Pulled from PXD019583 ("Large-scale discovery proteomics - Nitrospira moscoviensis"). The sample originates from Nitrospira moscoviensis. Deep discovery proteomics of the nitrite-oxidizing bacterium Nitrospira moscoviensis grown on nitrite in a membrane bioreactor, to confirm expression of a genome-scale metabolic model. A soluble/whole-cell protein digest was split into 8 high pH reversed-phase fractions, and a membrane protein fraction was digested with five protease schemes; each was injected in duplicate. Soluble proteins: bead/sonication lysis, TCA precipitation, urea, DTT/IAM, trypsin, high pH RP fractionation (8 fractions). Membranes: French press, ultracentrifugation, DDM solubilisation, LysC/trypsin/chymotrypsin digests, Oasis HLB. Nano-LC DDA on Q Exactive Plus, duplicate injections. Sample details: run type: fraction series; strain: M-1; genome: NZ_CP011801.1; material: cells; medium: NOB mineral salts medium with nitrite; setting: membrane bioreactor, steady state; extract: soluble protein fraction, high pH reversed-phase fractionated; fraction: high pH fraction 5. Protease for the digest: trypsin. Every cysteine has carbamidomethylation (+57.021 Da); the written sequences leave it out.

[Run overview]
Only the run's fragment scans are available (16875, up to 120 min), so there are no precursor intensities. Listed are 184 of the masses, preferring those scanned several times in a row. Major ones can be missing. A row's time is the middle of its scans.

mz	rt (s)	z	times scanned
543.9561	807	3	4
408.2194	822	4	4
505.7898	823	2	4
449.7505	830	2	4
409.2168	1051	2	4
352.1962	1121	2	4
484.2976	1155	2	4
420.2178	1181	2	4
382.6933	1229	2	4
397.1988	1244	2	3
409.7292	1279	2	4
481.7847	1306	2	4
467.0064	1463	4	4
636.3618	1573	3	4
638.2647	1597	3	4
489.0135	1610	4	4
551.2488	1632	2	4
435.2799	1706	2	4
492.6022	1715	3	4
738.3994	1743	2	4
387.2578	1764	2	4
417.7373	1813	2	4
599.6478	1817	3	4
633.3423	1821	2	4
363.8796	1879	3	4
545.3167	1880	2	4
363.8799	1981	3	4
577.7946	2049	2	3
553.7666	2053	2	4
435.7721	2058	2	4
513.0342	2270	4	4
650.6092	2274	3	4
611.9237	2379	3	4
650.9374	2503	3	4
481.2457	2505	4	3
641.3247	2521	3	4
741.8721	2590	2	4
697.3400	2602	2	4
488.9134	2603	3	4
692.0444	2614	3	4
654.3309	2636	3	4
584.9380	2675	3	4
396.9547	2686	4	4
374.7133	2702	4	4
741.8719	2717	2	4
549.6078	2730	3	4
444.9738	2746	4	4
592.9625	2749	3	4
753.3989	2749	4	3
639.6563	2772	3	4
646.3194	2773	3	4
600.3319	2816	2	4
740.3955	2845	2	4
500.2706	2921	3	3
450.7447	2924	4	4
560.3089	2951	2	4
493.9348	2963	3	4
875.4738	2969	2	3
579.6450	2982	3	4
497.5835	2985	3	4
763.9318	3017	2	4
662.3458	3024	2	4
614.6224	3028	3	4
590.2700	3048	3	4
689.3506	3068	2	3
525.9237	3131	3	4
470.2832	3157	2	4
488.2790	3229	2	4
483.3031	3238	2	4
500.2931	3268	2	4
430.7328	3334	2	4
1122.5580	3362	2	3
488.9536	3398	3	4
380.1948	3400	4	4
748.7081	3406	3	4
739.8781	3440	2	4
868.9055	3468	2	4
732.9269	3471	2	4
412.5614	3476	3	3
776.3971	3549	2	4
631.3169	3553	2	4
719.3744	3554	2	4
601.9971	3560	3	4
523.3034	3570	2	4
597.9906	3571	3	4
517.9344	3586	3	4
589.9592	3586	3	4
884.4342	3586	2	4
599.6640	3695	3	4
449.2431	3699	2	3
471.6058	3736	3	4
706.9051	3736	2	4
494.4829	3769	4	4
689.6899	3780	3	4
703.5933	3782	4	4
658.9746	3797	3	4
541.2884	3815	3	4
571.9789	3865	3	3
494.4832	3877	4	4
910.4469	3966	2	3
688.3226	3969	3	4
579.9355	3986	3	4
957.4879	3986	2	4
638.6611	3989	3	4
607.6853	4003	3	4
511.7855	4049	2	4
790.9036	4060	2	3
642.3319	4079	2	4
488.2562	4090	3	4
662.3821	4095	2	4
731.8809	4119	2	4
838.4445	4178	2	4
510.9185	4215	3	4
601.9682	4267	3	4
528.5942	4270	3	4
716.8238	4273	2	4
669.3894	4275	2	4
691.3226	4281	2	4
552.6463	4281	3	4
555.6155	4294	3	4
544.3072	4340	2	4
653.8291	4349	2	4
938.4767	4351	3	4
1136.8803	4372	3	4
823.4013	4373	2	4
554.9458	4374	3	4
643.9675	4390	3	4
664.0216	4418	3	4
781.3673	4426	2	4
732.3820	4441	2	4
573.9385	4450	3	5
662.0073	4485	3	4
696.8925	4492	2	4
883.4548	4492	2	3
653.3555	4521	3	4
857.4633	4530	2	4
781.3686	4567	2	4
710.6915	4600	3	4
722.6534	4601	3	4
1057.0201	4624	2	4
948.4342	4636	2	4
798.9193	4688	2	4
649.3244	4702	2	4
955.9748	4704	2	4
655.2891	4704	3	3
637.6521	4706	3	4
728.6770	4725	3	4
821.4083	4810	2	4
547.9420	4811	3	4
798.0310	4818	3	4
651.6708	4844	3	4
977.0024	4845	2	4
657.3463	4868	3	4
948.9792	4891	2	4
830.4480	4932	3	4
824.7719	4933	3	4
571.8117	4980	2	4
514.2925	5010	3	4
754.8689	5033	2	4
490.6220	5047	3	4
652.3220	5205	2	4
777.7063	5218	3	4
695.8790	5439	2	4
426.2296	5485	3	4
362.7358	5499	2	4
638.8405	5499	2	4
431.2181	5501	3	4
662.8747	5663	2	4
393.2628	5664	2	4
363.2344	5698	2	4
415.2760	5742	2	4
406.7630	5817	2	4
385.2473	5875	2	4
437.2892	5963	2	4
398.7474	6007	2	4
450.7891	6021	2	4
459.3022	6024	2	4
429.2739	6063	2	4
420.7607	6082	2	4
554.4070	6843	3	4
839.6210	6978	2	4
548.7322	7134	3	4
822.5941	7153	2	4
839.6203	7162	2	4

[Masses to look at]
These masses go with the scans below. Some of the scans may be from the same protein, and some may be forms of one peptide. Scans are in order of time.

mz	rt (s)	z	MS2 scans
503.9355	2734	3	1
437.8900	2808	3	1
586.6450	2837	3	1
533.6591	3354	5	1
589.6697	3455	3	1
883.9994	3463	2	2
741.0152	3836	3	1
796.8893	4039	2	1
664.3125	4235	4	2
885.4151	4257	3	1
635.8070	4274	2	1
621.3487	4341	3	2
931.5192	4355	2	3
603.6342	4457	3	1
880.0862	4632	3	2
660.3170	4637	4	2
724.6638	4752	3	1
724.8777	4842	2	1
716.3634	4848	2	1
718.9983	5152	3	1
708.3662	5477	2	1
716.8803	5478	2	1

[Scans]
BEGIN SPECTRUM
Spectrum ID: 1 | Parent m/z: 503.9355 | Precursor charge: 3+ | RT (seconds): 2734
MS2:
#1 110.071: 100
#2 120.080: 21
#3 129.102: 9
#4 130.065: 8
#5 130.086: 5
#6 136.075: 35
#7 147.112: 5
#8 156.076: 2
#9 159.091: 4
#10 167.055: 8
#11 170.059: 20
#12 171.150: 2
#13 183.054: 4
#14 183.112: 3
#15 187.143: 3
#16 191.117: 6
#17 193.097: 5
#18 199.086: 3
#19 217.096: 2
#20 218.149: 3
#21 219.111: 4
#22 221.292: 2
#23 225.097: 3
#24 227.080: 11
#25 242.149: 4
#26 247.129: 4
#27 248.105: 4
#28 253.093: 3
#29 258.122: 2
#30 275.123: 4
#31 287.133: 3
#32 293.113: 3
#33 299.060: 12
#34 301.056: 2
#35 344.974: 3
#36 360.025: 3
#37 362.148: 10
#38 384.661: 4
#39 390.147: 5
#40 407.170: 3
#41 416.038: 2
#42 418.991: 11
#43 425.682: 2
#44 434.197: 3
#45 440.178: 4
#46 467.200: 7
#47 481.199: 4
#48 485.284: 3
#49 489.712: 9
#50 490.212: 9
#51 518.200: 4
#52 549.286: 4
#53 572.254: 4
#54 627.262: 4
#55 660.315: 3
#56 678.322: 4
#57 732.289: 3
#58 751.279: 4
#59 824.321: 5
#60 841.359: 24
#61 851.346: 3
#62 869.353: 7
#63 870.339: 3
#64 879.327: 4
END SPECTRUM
Ion assignments: y1 +K (147.112), y2 +A (218.149), y5 +TTE (549.286), y6 +E (678.322), b4 (485.284), y1-H2O (129.102), y1-NH3 (130.086), y6-H2O (660.315), imm Y (136.075), imm W (159.091)
Peptide: KVWAIAYETTEAK
Certainty: 0.90
Source protein: Alanine dehydrogenase (ald, A0A0K2G9F4)

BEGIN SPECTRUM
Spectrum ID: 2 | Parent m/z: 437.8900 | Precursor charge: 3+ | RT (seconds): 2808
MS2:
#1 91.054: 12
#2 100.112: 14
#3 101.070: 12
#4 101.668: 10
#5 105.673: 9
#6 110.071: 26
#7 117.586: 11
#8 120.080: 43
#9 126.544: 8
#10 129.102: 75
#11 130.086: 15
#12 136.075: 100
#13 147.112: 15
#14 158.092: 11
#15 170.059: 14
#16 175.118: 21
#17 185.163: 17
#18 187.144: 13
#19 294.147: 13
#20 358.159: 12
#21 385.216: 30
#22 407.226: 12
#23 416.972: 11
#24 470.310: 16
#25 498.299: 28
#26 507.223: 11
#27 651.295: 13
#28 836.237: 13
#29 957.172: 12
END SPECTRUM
Ion assignments: y1 +K (147.112), y2 +M(ox) (294.147), y3 +L (407.226), y5 +DE (651.295), b3 +IRD (385.216), b4 +I (498.299), y1-H2O (129.102), y1-NH3 (130.086), int. DEL (358.159), imm Y (136.075)
Peptide: IRDIYDELM(ox)K
Certainty: 0.99
Source protein: Proteasome subunit beta (prcB, A0A0K2GG69)

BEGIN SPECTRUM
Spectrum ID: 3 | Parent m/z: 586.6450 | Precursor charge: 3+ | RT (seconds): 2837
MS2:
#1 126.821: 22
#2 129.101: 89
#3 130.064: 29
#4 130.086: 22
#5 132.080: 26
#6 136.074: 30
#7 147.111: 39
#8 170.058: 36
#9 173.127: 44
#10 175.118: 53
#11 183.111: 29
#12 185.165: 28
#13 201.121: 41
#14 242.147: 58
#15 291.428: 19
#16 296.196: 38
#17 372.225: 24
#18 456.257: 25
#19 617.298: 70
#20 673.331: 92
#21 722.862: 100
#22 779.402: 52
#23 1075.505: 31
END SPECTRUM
Ion assignments: y1 +R (175.118), y6 (617.298), y10 (1075.505), y13²⁺ +GGR (673.331), y14²⁺ +V (722.862), y15²⁺ +I (779.402), b2 +VT (201.121), b2-H2O (183.111), b3-H2O (296.196), a2 (173.127)
Peptide: VTIVGGRPVFDANGAER
Certainty: 0.90
Source protein: Dihydroorotase (pyrC, A0A0K2GFT9)

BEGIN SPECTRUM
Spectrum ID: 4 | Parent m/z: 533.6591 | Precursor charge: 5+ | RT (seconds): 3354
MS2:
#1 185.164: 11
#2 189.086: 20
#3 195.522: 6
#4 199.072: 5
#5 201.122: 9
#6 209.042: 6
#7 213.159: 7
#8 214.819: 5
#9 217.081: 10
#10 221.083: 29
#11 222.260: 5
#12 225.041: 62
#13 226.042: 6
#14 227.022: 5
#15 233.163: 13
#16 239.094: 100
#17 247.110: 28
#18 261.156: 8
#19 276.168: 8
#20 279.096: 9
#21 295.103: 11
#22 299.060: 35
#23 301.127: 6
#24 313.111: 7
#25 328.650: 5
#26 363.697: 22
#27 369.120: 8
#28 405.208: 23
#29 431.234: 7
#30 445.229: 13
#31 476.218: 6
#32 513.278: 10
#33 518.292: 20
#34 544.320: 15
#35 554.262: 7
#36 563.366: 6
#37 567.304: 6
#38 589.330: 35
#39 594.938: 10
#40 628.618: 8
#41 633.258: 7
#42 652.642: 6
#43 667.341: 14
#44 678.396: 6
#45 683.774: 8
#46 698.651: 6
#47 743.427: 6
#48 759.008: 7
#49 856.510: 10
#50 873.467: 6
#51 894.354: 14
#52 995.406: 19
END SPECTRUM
Ion assignments: y5 (405.208), y6 +I (518.292), y7 +A (589.330), y8²⁺ +H (363.697), y9²⁺ +Y (445.229), y17³⁺ (594.938), y18³⁺ +T (628.618), y21³⁺ +YDI (759.008), b2 +IF (261.156), b5 +KYD (667.341), b10-H2O²⁺ (567.304), a2 (233.163), int. FKYD (554.262)
Peptide: IFKYDITGGRYEESDYHAIGSGGK with an M+1 precursor
Certainty: 0.90
Source protein: Proteasome subunit beta (prcB, A0A0K2GG69)

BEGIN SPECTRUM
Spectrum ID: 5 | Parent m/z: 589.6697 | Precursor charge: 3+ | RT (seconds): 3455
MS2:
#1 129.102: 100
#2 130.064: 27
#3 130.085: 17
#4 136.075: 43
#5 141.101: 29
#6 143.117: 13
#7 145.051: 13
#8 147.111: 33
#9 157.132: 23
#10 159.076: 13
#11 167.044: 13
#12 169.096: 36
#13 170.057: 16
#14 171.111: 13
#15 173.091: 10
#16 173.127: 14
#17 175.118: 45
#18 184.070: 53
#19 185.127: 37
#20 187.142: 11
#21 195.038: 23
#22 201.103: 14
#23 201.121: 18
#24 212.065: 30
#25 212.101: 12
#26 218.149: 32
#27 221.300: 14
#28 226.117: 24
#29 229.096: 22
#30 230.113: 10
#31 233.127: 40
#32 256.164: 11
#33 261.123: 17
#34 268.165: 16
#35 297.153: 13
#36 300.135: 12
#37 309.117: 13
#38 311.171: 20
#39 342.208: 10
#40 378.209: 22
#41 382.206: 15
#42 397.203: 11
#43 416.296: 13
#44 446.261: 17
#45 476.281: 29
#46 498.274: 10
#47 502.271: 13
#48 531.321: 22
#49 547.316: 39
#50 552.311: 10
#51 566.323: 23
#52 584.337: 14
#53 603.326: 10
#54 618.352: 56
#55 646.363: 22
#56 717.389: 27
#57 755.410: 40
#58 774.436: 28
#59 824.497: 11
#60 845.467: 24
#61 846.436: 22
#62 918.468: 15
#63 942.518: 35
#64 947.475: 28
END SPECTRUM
Ion assignments: y1 +K (147.111), y2 +A (218.149), y4 +ID (446.261), y8 (774.436), y9 +A (845.467), y10 +P (942.518), b2 +IA (185.127), b3 +A (256.164), b7 (584.337), y1-H2O (129.102), y1-NH3 (130.085), y2-NH3 (201.121), y11-H2O²⁺ (498.274), b7-H2O (566.323), a2 (157.132), int. GAT-H2O (212.101), int. PAG (226.117), int. GAT (230.113), int. APAG (297.153), int. AAPA (311.171)
Peptide: IAAVGATVAAPAGATVIDAK
Certainty: 0.90
Source protein: Dihydroorotase (pyrC, A0A0K2GFT9)
Another precursor seems to contribute: KIGKPAVEPMATALTEADDRLK (4+), giving y3 (416.296), y4 (531.321), y6 (717.389), y8 (947.475)

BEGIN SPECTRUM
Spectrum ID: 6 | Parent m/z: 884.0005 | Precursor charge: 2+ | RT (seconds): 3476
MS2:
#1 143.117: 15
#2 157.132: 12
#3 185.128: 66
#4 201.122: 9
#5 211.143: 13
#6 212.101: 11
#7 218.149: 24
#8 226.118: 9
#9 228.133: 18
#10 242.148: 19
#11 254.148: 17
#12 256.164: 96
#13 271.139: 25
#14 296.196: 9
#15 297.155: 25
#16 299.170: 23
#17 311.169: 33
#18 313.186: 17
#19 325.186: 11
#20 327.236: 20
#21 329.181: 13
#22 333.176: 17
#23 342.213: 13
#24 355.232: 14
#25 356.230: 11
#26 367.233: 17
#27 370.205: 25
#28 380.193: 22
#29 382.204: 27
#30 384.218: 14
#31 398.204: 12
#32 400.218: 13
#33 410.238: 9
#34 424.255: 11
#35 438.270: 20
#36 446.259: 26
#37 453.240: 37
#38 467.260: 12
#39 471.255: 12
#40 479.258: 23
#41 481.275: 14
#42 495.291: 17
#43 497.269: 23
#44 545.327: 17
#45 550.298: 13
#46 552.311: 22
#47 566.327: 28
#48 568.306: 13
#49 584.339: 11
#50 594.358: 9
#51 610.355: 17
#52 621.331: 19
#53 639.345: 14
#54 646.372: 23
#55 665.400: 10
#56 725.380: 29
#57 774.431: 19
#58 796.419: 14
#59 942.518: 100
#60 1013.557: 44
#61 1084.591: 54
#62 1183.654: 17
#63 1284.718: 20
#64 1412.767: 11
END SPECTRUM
The same neutral mass as scan 5, at another charge and at about the same time. Recurring here: scan 5's b2, b3, b7, y2, y4, y8 and y10.
Ion assignments: y2 +AK (218.149), y3 +D (333.176), y4 +I (446.259), y5 +V (545.327), y6 +T (646.372), y8 +GA (774.431), y10 +PA (942.518), y11 +A (1013.557), y12 +A (1084.591), y13 +V (1183.654), y14 +T (1284.718), y16 +GA (1412.767), b2 +IA (185.128), b3 +A (256.164), b4 +V (355.232), b7 +GAT (584.339), y2-NH3 (201.122), b7-H2O (566.327), b8-H2O (665.400), a2 (157.132), a4 (327.236), int. PAG (226.118), int. AVG (228.133), int. AAV (242.148), int. APAG (297.155), int. AAVG (299.170), int. AAPA (311.169), int. VGAT (329.181), int. PAGAT (398.204), int. PAGATV (497.269)
Peptide: IAAVGATVAAPAGATVIDAK
Certainty: 0.99
Source protein: Dihydroorotase (pyrC, A0A0K2GFT9)

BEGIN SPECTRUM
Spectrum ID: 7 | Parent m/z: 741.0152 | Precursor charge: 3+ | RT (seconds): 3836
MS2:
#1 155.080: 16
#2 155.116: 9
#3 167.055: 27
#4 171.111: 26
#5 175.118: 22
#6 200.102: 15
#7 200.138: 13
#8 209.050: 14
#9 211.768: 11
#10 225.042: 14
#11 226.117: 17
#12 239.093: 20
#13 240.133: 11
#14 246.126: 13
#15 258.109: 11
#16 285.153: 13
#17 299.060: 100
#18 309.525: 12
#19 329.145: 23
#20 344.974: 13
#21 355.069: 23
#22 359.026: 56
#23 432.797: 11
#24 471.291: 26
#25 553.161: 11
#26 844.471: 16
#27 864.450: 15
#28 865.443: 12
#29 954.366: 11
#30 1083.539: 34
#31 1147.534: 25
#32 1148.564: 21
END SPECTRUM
Ion assignments: -
Peptide: unknown

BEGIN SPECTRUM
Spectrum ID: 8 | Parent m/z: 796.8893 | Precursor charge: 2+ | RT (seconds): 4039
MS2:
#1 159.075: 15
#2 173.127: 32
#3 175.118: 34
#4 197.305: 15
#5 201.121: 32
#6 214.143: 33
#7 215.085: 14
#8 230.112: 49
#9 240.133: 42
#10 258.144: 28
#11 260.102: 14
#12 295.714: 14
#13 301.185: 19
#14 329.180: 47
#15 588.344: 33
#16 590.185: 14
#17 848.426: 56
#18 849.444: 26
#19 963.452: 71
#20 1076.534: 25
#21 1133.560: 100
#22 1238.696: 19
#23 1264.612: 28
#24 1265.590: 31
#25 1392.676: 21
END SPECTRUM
Ion assignments: y1 +R (175.118), y6 (588.344), y8 +ME (848.426), y9 +D (963.452), y10 +L (1076.534), y11 +G (1133.560), y12 +M (1264.612), b2 +VT (201.121), b3 +G (258.144), b4 +A (329.180), b3-H2O (240.133), a2 (173.127), a4 (301.185), int. TG (159.075), int. TGA (230.112)
Peptide: VTGAMGLDMESAALAR
Certainty: 0.99
Source protein: Putative Adenosylhomocysteine nucleosidase (NITMOv2_0720, A0A0K2G857)

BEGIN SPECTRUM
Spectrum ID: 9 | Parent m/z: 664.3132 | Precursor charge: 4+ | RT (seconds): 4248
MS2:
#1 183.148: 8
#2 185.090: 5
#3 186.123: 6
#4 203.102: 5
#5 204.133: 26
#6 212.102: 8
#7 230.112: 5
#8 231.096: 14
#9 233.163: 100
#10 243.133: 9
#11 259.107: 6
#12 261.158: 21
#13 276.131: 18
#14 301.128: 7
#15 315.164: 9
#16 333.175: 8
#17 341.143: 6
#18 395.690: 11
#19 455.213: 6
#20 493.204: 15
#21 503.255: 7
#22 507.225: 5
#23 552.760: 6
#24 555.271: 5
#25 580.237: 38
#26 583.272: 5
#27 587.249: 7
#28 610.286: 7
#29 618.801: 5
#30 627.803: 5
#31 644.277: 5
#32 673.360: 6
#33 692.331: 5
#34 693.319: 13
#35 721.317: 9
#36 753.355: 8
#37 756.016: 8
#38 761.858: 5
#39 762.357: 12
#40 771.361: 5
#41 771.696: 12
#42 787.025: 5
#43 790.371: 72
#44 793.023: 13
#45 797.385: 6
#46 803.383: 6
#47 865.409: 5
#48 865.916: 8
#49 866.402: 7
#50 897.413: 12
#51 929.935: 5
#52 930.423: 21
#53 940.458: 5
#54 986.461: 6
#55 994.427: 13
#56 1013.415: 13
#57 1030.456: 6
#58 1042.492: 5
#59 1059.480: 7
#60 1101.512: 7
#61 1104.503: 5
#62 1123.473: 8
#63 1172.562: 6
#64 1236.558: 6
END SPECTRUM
Ion assignments: y2 +GK (204.133), y3 +E (333.175), y4 +C (493.204), y5 +S (580.237), y6 +L (693.319), y7 +P (790.371), y7²⁺ (395.690), y9 +GM(ox) (994.427), y10 +E (1123.473), y11 +L (1236.558), y15²⁺ (897.413), y19³⁺ (756.016), b2 +LF (261.158), b17³⁺ (692.331), y2-H2O (186.123), y3-H2O (315.164), y11-CH4SO (1172.562), y15-CH4SO²⁺ (865.409), a2 (233.163), int. TE-CO (203.102), int. QT-H2O (212.102), int. QT (230.112), int. TE (231.096), int. EL (243.133), int. FQ (276.131), int. HY (301.128), int. PLSCE (587.249), y15-CH4SO²⁺+i (865.916)
Peptide: LFQTELEHYEKLEGM(ox)PLSCEGK
Certainty: 0.99
Source protein: Proteasome subunit beta (prcB, A0A0K2GG69)

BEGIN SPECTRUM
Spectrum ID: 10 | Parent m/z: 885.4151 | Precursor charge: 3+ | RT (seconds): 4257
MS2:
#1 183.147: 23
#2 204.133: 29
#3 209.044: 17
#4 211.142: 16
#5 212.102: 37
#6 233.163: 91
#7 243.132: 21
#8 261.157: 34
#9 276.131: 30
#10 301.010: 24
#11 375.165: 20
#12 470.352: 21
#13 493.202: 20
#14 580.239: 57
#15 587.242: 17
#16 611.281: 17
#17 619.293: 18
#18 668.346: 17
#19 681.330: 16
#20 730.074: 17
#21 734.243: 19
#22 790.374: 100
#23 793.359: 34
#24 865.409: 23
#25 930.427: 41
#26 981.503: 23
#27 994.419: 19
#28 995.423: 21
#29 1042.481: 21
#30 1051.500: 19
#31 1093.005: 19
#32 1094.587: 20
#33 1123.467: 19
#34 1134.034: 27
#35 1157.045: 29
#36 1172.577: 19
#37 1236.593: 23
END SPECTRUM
Same neutral mass as scan 9, in a different charge state and at about the same time. Shared peaks include that scan's b2, y2, y4, y5, y7, y9 and y10.
Ion assignments: y2 +GK (204.133), y4 +CE (493.202), y5 +S (580.239), y7 +PL (790.374), y9 +GM(ox) (994.419), y10 +E (1123.467), b2 +LF (261.157), b5 +QTE (619.293), y9-CH4SO (930.427), a2 (233.163), int. PLSCE (587.242), y9+i (995.423)
Peptide: LFQTELEHYEKLEGM(ox)PLSCEGK
Certainty: 0.90
Source protein: Proteasome subunit beta (prcB, A0A0K2GG69)

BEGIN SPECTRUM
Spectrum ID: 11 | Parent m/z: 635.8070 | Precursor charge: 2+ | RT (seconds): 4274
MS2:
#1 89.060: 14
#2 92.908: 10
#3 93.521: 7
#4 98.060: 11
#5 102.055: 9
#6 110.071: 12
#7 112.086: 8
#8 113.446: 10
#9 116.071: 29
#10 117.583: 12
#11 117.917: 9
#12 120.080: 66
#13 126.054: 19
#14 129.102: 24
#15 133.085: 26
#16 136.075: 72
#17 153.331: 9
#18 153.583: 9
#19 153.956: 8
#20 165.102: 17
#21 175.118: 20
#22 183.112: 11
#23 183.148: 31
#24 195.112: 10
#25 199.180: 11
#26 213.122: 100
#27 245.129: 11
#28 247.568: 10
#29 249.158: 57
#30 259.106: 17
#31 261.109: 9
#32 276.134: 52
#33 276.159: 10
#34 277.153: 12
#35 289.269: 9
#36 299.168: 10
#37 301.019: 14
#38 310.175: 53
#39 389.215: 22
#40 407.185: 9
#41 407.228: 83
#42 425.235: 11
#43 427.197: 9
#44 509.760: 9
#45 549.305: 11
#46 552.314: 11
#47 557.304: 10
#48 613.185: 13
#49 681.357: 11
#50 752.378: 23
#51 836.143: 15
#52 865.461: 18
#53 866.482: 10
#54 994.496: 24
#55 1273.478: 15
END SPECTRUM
Ion assignments: y1 +P (116.071), y2 +P (213.122), y3 +P (310.175), y4 +P (407.228), b2 +FQ (276.134), b3 +L (389.215), y1-H2O (98.060), y2-H2O (195.112), b2-NH3 (259.106), imm F (120.080)
Peptide: FQLMAGDTPPPP
Certainty: 0.99
Source protein: DUF1653 domain-containing protein (NITMOv2_4809, A0A0K2GKM0)

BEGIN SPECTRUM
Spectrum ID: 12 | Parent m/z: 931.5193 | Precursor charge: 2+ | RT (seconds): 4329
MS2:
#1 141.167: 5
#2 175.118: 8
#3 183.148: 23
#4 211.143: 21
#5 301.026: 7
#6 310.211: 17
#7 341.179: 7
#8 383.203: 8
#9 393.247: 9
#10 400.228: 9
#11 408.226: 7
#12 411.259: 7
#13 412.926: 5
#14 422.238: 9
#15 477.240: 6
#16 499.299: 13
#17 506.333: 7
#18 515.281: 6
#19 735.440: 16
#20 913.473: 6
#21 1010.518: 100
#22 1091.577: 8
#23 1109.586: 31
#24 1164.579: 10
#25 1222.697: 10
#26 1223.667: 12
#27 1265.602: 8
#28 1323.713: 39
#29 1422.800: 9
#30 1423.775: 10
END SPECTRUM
Ion assignments: y1 +R (175.118), y3 +PQ (400.228), y4 +V (499.299), y8 (913.473), y9 +P (1010.518), y10 +V (1109.586), y11 +L (1222.697), y12 +T (1323.713), y13 +V (1422.800), y3-NH3 (383.203), y10-H2O (1091.577), b5-H2O (422.238), b8-H2O (735.440), int. PI-CO (183.148), int. PI (211.143), int. PIV (310.211), int. TPIV (411.259)
Peptide: AGTPIVTLVPVGEEVPQR
Certainty: 0.99
Source protein: Prevent-host-death family protein (NITMOv2_2773, A0A0K2GEZ0)

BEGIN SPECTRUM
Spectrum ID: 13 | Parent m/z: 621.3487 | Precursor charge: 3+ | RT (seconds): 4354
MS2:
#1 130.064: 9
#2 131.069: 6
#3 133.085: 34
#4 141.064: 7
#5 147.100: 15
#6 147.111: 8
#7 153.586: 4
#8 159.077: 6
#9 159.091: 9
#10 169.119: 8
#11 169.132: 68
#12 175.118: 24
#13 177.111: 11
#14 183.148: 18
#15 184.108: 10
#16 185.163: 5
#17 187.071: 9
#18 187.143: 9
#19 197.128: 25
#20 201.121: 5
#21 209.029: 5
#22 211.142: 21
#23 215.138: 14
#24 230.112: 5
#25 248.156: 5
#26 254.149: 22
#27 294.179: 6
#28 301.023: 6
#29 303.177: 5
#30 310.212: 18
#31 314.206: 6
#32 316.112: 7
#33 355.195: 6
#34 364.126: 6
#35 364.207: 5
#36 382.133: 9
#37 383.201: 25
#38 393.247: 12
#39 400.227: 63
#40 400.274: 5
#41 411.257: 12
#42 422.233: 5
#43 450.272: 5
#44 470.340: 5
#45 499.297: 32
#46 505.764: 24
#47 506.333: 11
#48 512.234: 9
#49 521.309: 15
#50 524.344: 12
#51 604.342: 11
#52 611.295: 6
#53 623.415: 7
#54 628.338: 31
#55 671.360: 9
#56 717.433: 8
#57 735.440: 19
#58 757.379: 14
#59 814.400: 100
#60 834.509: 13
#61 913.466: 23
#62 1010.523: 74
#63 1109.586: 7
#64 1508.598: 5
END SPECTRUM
Same neutral mass as scan 12, at another charge and at about the same time. The peaks in common include that scan's y1, y3, y4, y8, y9 and y10.
Ion assignments: y1 +R (175.118), y2 +Q (303.177), y3 +P (400.227), y4 +V (499.297), y5 +E (628.338), y6 +E (757.379), y7 +G (814.400), y8 +V (913.466), y9 +P (1010.523), y9²⁺ (505.764), y10 +V (1109.586), b3 +AGT (230.112), y3-NH3 (383.201), b5-H2O (422.233), b6-H2O (521.309), b8-H2O (735.440), b9-H2O (834.509), int. GT-H2O (141.064), int. GT (159.077), int. VP-CO (169.132), int. PI-CO (183.148), int. GE (187.071), int. TL-CO (187.143), int. VP (197.128), int. VT (201.121), int. PI (211.142), int. TL (215.138), int. PVG (254.149), int. PIV (310.212), int. IVT (314.206), int. GEE (316.112), int. TPIV (411.257), int. PVGEE (512.234), int. PIVTL (524.344)
Peptide: AGTPIVTLVPVGEEVPQR
Certainty: 0.99
Source protein: Prevent-host-death family protein (NITMOv2_2773, A0A0K2GEZ0)

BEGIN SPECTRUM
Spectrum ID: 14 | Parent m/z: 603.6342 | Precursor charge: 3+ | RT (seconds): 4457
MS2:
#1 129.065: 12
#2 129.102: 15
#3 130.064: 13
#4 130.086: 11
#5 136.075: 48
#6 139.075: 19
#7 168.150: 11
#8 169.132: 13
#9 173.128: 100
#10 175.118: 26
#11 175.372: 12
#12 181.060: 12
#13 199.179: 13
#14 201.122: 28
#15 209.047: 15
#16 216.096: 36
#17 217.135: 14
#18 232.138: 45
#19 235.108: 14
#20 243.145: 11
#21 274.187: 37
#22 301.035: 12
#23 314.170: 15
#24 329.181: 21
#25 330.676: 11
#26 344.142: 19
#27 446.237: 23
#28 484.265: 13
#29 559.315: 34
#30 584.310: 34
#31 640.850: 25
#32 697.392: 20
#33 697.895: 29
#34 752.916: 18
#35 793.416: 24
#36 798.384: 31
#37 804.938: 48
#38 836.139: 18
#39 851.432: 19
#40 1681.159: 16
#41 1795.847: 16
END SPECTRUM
Ion assignments: y1 +R (175.118), y2 +G (232.138), y4 +VD (446.237), y5 +L (559.315), y7 +AY (793.416), b7 (798.384), imm Y (136.075)
Peptide: TPDRAEQFAAYLVDGR
Certainty: 0.90
Source protein: Membrane-bound lytic murein transglycosylase C (mltC, A0A0K2GB66)

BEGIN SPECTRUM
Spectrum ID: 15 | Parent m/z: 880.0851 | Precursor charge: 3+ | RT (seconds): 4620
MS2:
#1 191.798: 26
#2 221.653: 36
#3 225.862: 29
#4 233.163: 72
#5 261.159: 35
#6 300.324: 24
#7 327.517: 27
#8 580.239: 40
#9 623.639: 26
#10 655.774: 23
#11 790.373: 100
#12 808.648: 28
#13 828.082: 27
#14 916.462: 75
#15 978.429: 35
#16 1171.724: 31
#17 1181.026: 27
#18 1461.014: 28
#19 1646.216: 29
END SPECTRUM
Relative to scan 10, the neutral mass is about 15.99 Da lighter. Shared peaks include that scan's b2, y5 and y7. Shifted by that mass: scan 10's y9 to 978.429.
Ion assignments: y5 (580.239), y7 +PL (790.373), y9 +GM (978.429), b2 +LF (261.159), y20-NH3²⁺ (1181.026), a2 (233.163)
Peptide: LFQTELEHYEKLEGMPLSCEGK
Certainty: 0.60
Source protein: Proteasome subunit beta (prcB, A0A0K2GG69), if the peptide is right

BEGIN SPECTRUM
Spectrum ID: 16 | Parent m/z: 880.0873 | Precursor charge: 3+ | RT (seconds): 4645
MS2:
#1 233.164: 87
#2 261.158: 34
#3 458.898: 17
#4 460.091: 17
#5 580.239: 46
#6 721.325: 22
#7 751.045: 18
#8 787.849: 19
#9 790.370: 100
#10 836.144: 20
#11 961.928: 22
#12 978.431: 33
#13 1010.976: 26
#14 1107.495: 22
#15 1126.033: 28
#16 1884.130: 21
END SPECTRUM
Against scan 10, this peptide measures about 15.98 Da lighter. Shared peaks include that scan's b2, y5 and y7. Moved by the same mass: that scan's y9 to 978.431.
Ion assignments: y5 (580.239), y7 +PL (790.370), y9 +GM (978.431), b2 +LF (261.158), a2 (233.164)
Peptide: LFQTELEHYEKLEGMPLSCEGK
Certainty: 0.60
Source protein: Proteasome subunit beta (prcB, A0A0K2GG69), if the peptide is right

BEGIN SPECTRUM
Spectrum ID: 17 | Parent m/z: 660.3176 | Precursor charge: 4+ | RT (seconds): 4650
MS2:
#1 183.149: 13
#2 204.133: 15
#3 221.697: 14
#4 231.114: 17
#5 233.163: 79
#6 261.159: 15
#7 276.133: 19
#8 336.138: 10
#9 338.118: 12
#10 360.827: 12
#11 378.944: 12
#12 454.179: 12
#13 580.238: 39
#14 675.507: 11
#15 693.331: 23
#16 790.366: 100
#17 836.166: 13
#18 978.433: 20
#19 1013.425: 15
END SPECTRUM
Compared with scan 10, the neutral mass is about 15.98 Da lighter. The peaks in common include that scan's b2, y2, y5 and y7. Moved by the same mass: scan 10's y9 to 978.433.
Ion assignments: y2 +GK (204.133), y5 +SCE (580.238), y7 +PL (790.366), y9 +GM (978.433), b2 +LF (261.159), a2 (233.163), int. FQ (276.133)
Peptide: LFQTELEHYEKLEGMPLSCEGK
Certainty: 0.90
Source protein: Proteasome subunit beta (prcB, A0A0K2GG69)

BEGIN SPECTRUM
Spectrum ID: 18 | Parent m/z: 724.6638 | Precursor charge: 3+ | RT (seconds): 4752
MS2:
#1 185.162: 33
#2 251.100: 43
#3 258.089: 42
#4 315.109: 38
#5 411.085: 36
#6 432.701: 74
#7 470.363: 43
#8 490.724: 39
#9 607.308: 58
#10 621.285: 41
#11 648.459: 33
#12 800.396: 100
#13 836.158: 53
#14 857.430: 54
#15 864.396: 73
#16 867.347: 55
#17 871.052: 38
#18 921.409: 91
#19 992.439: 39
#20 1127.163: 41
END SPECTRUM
Ion assignments: y5 (607.308), y7 +PC (864.396), y7²⁺ (432.701), y8 +G (921.409), y9 +A (992.439), b8 (867.347), y7-CH4SO (800.396), int. GPC (315.109)
Peptide: IDDYSAMAIAGAAGPCIEM(ox)AK with an M+1 precursor
Certainty: 0.90
Source protein: Proteasome subunit beta (prcB, A0A0K2GG69)

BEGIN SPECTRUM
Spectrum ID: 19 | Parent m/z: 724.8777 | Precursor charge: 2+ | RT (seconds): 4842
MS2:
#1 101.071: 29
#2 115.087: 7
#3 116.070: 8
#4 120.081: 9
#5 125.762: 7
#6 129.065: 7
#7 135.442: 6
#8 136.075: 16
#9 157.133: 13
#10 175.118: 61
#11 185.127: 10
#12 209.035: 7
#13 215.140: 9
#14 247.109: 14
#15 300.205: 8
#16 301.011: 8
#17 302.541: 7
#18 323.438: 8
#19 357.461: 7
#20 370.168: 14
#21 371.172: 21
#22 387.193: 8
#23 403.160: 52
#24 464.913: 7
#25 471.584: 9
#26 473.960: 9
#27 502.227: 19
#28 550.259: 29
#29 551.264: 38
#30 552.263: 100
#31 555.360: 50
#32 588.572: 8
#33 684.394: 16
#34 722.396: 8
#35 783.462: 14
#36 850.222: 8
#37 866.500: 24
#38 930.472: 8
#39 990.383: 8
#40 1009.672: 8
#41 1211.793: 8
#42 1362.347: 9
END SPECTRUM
Ion assignments: y1 +R (175.118), y5 (555.360), y6 +E (684.394), y7 +V (783.462), b3-NH3 (403.160), b4-NH3 (502.227), a1 (101.071), imm Y (136.075)
Peptide: QYQVM(ox)VEPGLLR
Certainty: 0.90
Source protein: Cation efflux system protein CzcA (czcA, A0A0K2GDU9)

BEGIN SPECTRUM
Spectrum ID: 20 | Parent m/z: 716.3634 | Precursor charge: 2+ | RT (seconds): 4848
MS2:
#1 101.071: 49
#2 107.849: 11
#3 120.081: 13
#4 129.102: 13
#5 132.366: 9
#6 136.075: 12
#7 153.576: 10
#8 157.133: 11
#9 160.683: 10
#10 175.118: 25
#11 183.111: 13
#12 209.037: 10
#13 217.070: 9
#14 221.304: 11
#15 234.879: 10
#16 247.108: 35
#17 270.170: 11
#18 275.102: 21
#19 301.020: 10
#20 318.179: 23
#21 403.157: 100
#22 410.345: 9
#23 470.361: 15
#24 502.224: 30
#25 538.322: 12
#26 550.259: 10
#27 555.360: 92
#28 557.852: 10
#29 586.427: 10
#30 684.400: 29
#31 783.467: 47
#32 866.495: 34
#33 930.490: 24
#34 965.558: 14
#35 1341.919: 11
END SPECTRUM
Relative to scan 19, this peptide measures about 17.03 Da lighter. The peaks in common include scan 19's y1, y5, y6 and y7.
Ion assignments: y1 +R (175.118), y5 (555.360), y6 +E (684.400), y7 +V (783.467), y8 +M(ox) (930.490), b2 +(pyro)-QY (275.102), b3 +Q (403.157), b4 +V (502.224), y5-NH3 (538.322), a2 (247.108), imm Q (101.071), imm Y (136.075)
Peptide: (pyro)-QYQVM(ox)VEPGLLR
Certainty: 0.99
Source protein: Cation efflux system protein CzcA (czcA, A0A0K2GDU9)

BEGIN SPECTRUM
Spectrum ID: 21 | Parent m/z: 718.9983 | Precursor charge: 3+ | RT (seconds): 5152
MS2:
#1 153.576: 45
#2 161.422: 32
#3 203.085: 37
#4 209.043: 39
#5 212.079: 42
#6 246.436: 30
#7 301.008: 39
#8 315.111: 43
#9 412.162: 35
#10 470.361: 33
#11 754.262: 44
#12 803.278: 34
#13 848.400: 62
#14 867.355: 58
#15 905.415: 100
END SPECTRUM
Ion assignments: y7 (848.400), y8 +G (905.415), b8 (867.355), int. GPC (315.111)
Peptide: IDDYSAMAIAGAAGPCIEMAK
Certainty: 0.60
Source protein: Proteasome subunit beta (prcB, A0A0K2GG69), if the peptide is right

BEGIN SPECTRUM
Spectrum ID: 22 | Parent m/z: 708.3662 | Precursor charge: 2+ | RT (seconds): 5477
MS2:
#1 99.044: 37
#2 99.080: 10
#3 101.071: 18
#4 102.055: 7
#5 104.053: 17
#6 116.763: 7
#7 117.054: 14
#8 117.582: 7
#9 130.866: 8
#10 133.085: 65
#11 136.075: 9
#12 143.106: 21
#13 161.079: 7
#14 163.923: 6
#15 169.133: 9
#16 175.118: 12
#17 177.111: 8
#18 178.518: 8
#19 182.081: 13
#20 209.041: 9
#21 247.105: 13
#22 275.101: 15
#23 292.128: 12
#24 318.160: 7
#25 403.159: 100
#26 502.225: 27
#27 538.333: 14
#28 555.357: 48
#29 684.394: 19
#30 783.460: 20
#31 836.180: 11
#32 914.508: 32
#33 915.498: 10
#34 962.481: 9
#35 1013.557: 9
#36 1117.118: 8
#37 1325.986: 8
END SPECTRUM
Against scan 20, this peptide measures about 15.99 Da lighter. Shared peaks include that scan's b2, b3, b4, y1, y5, y6 and y7. Moved by the same mass: scan 20's y8 to 914.508.
Ion assignments: y1 +R (175.118), y5 (555.357), y6 +E (684.394), y7 +V (783.460), y8 +M (914.508), b2 +(pyro)-QY (275.101), b3 +Q (403.159), b4 +V (502.225), y5-NH3 (538.333), a2 (247.105), int. YQ (292.128), imm Q (101.071), imm E (102.055), imm M (104.053), imm Y (136.075)
Peptide: (pyro)-QYQVMVEPGLLR
Certainty: 0.99
Source protein: Cation efflux system protein CzcA (czcA, A0A0K2GDU9)

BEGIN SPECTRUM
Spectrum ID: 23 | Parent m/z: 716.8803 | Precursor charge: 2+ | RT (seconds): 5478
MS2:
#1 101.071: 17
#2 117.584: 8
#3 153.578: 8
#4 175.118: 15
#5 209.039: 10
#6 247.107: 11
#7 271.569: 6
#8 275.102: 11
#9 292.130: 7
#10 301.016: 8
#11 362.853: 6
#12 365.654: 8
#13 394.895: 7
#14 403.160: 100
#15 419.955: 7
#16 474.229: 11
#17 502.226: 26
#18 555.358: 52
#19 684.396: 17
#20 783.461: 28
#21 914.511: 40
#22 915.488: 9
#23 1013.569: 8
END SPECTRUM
Against scan 19, the neutral mass is about 15.99 Da lighter. The peaks in common include scan 19's y1, y5, y6 and y7.
Ion assignments: y1 +R (175.118), y5 (555.358), y6 +E (684.396), y7 +V (783.461), y8 +M (914.511), y9 +V (1013.569), b2 +QY (292.130), b2-NH3 (275.102), b3-NH3 (403.160), b4-NH3 (502.226), a1 (101.071)
Peptide: QYQVMVEPGLLR
Certainty: 0.99
Source protein: Cation efflux system protein CzcA (czcA, A0A0K2GDU9)

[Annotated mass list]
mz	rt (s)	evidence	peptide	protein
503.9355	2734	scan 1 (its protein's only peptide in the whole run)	KVWAIAYETTEAK	ald (rests on one peptide)
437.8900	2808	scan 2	IRDIYDELM(ox)K	prcB
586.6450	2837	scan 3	VTIVGGRPVFDANGAER	pyrC
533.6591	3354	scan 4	IFKYDITGGRYEESDYHAIGSGGK with an M+1 precursor	prcB
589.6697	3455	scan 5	IAAVGATVAAPAGATVIDAK	pyrC
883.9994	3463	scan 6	IAAVGATVAAPAGATVIDAK	pyrC
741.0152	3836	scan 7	unassigned	-
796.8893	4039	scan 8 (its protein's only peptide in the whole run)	VTGAMGLDMESAALAR	Putative Adenosylhomocysteine nucleosidase (A0A0K2G857) (rests on one peptide)
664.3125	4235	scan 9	LFQTELEHYEKLEGM(ox)PLSCEGK	prcB
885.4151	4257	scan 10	LFQTELEHYEKLEGM(ox)PLSCEGK	prcB
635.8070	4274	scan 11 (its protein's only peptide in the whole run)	FQLMAGDTPPPP	DUF1653 domain-containing protein (A0A0K2GKM0) (rests on one peptide)
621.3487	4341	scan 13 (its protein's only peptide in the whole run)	AGTPIVTLVPVGEEVPQR	Prevent-host-death family protein (A0A0K2GEZ0) (rests on one peptide)
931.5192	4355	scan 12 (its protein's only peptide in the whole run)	AGTPIVTLVPVGEEVPQR	Prevent-host-death family protein (A0A0K2GEZ0) (rests on one peptide)
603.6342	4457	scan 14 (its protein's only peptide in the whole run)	TPDRAEQFAAYLVDGR	mltC (rests on one peptide)
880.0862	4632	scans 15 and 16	LFQTELEHYEKLEGMPLSCEGK (uncertain)	prcB, if the peptide is right
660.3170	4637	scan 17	LFQTELEHYEKLEGMPLSCEGK	prcB
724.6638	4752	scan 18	IDDYSAMAIAGAAGPCIEM(ox)AK with an M+1 precursor	prcB
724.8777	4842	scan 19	QYQVM(ox)VEPGLLR	czcA
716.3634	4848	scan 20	(pyro)-QYQVM(ox)VEPGLLR	czcA
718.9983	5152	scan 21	IDDYSAMAIAGAAGPCIEMAK (uncertain)	prcB, if the peptide is right
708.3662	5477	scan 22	(pyro)-QYQVMVEPGLLR	czcA
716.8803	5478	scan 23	QYQVMVEPGLLR	czcA

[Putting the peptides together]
- Scans 2, 4, 9, 10, 17 and 18: 4 peptides of Proteasome subunit beta (prcB, A0A0K2GG69). These scans cover residues 91-133, 170-193 and 259-268 of its 275 residues. Scans 15, 16 and 21 may belong here too.
- Scans 3, 5 and 6: 2 peptides of Dihydroorotase (pyrC, A0A0K2GFT9). These scans cover residues 29-48 and 412-428 of its 428 residues.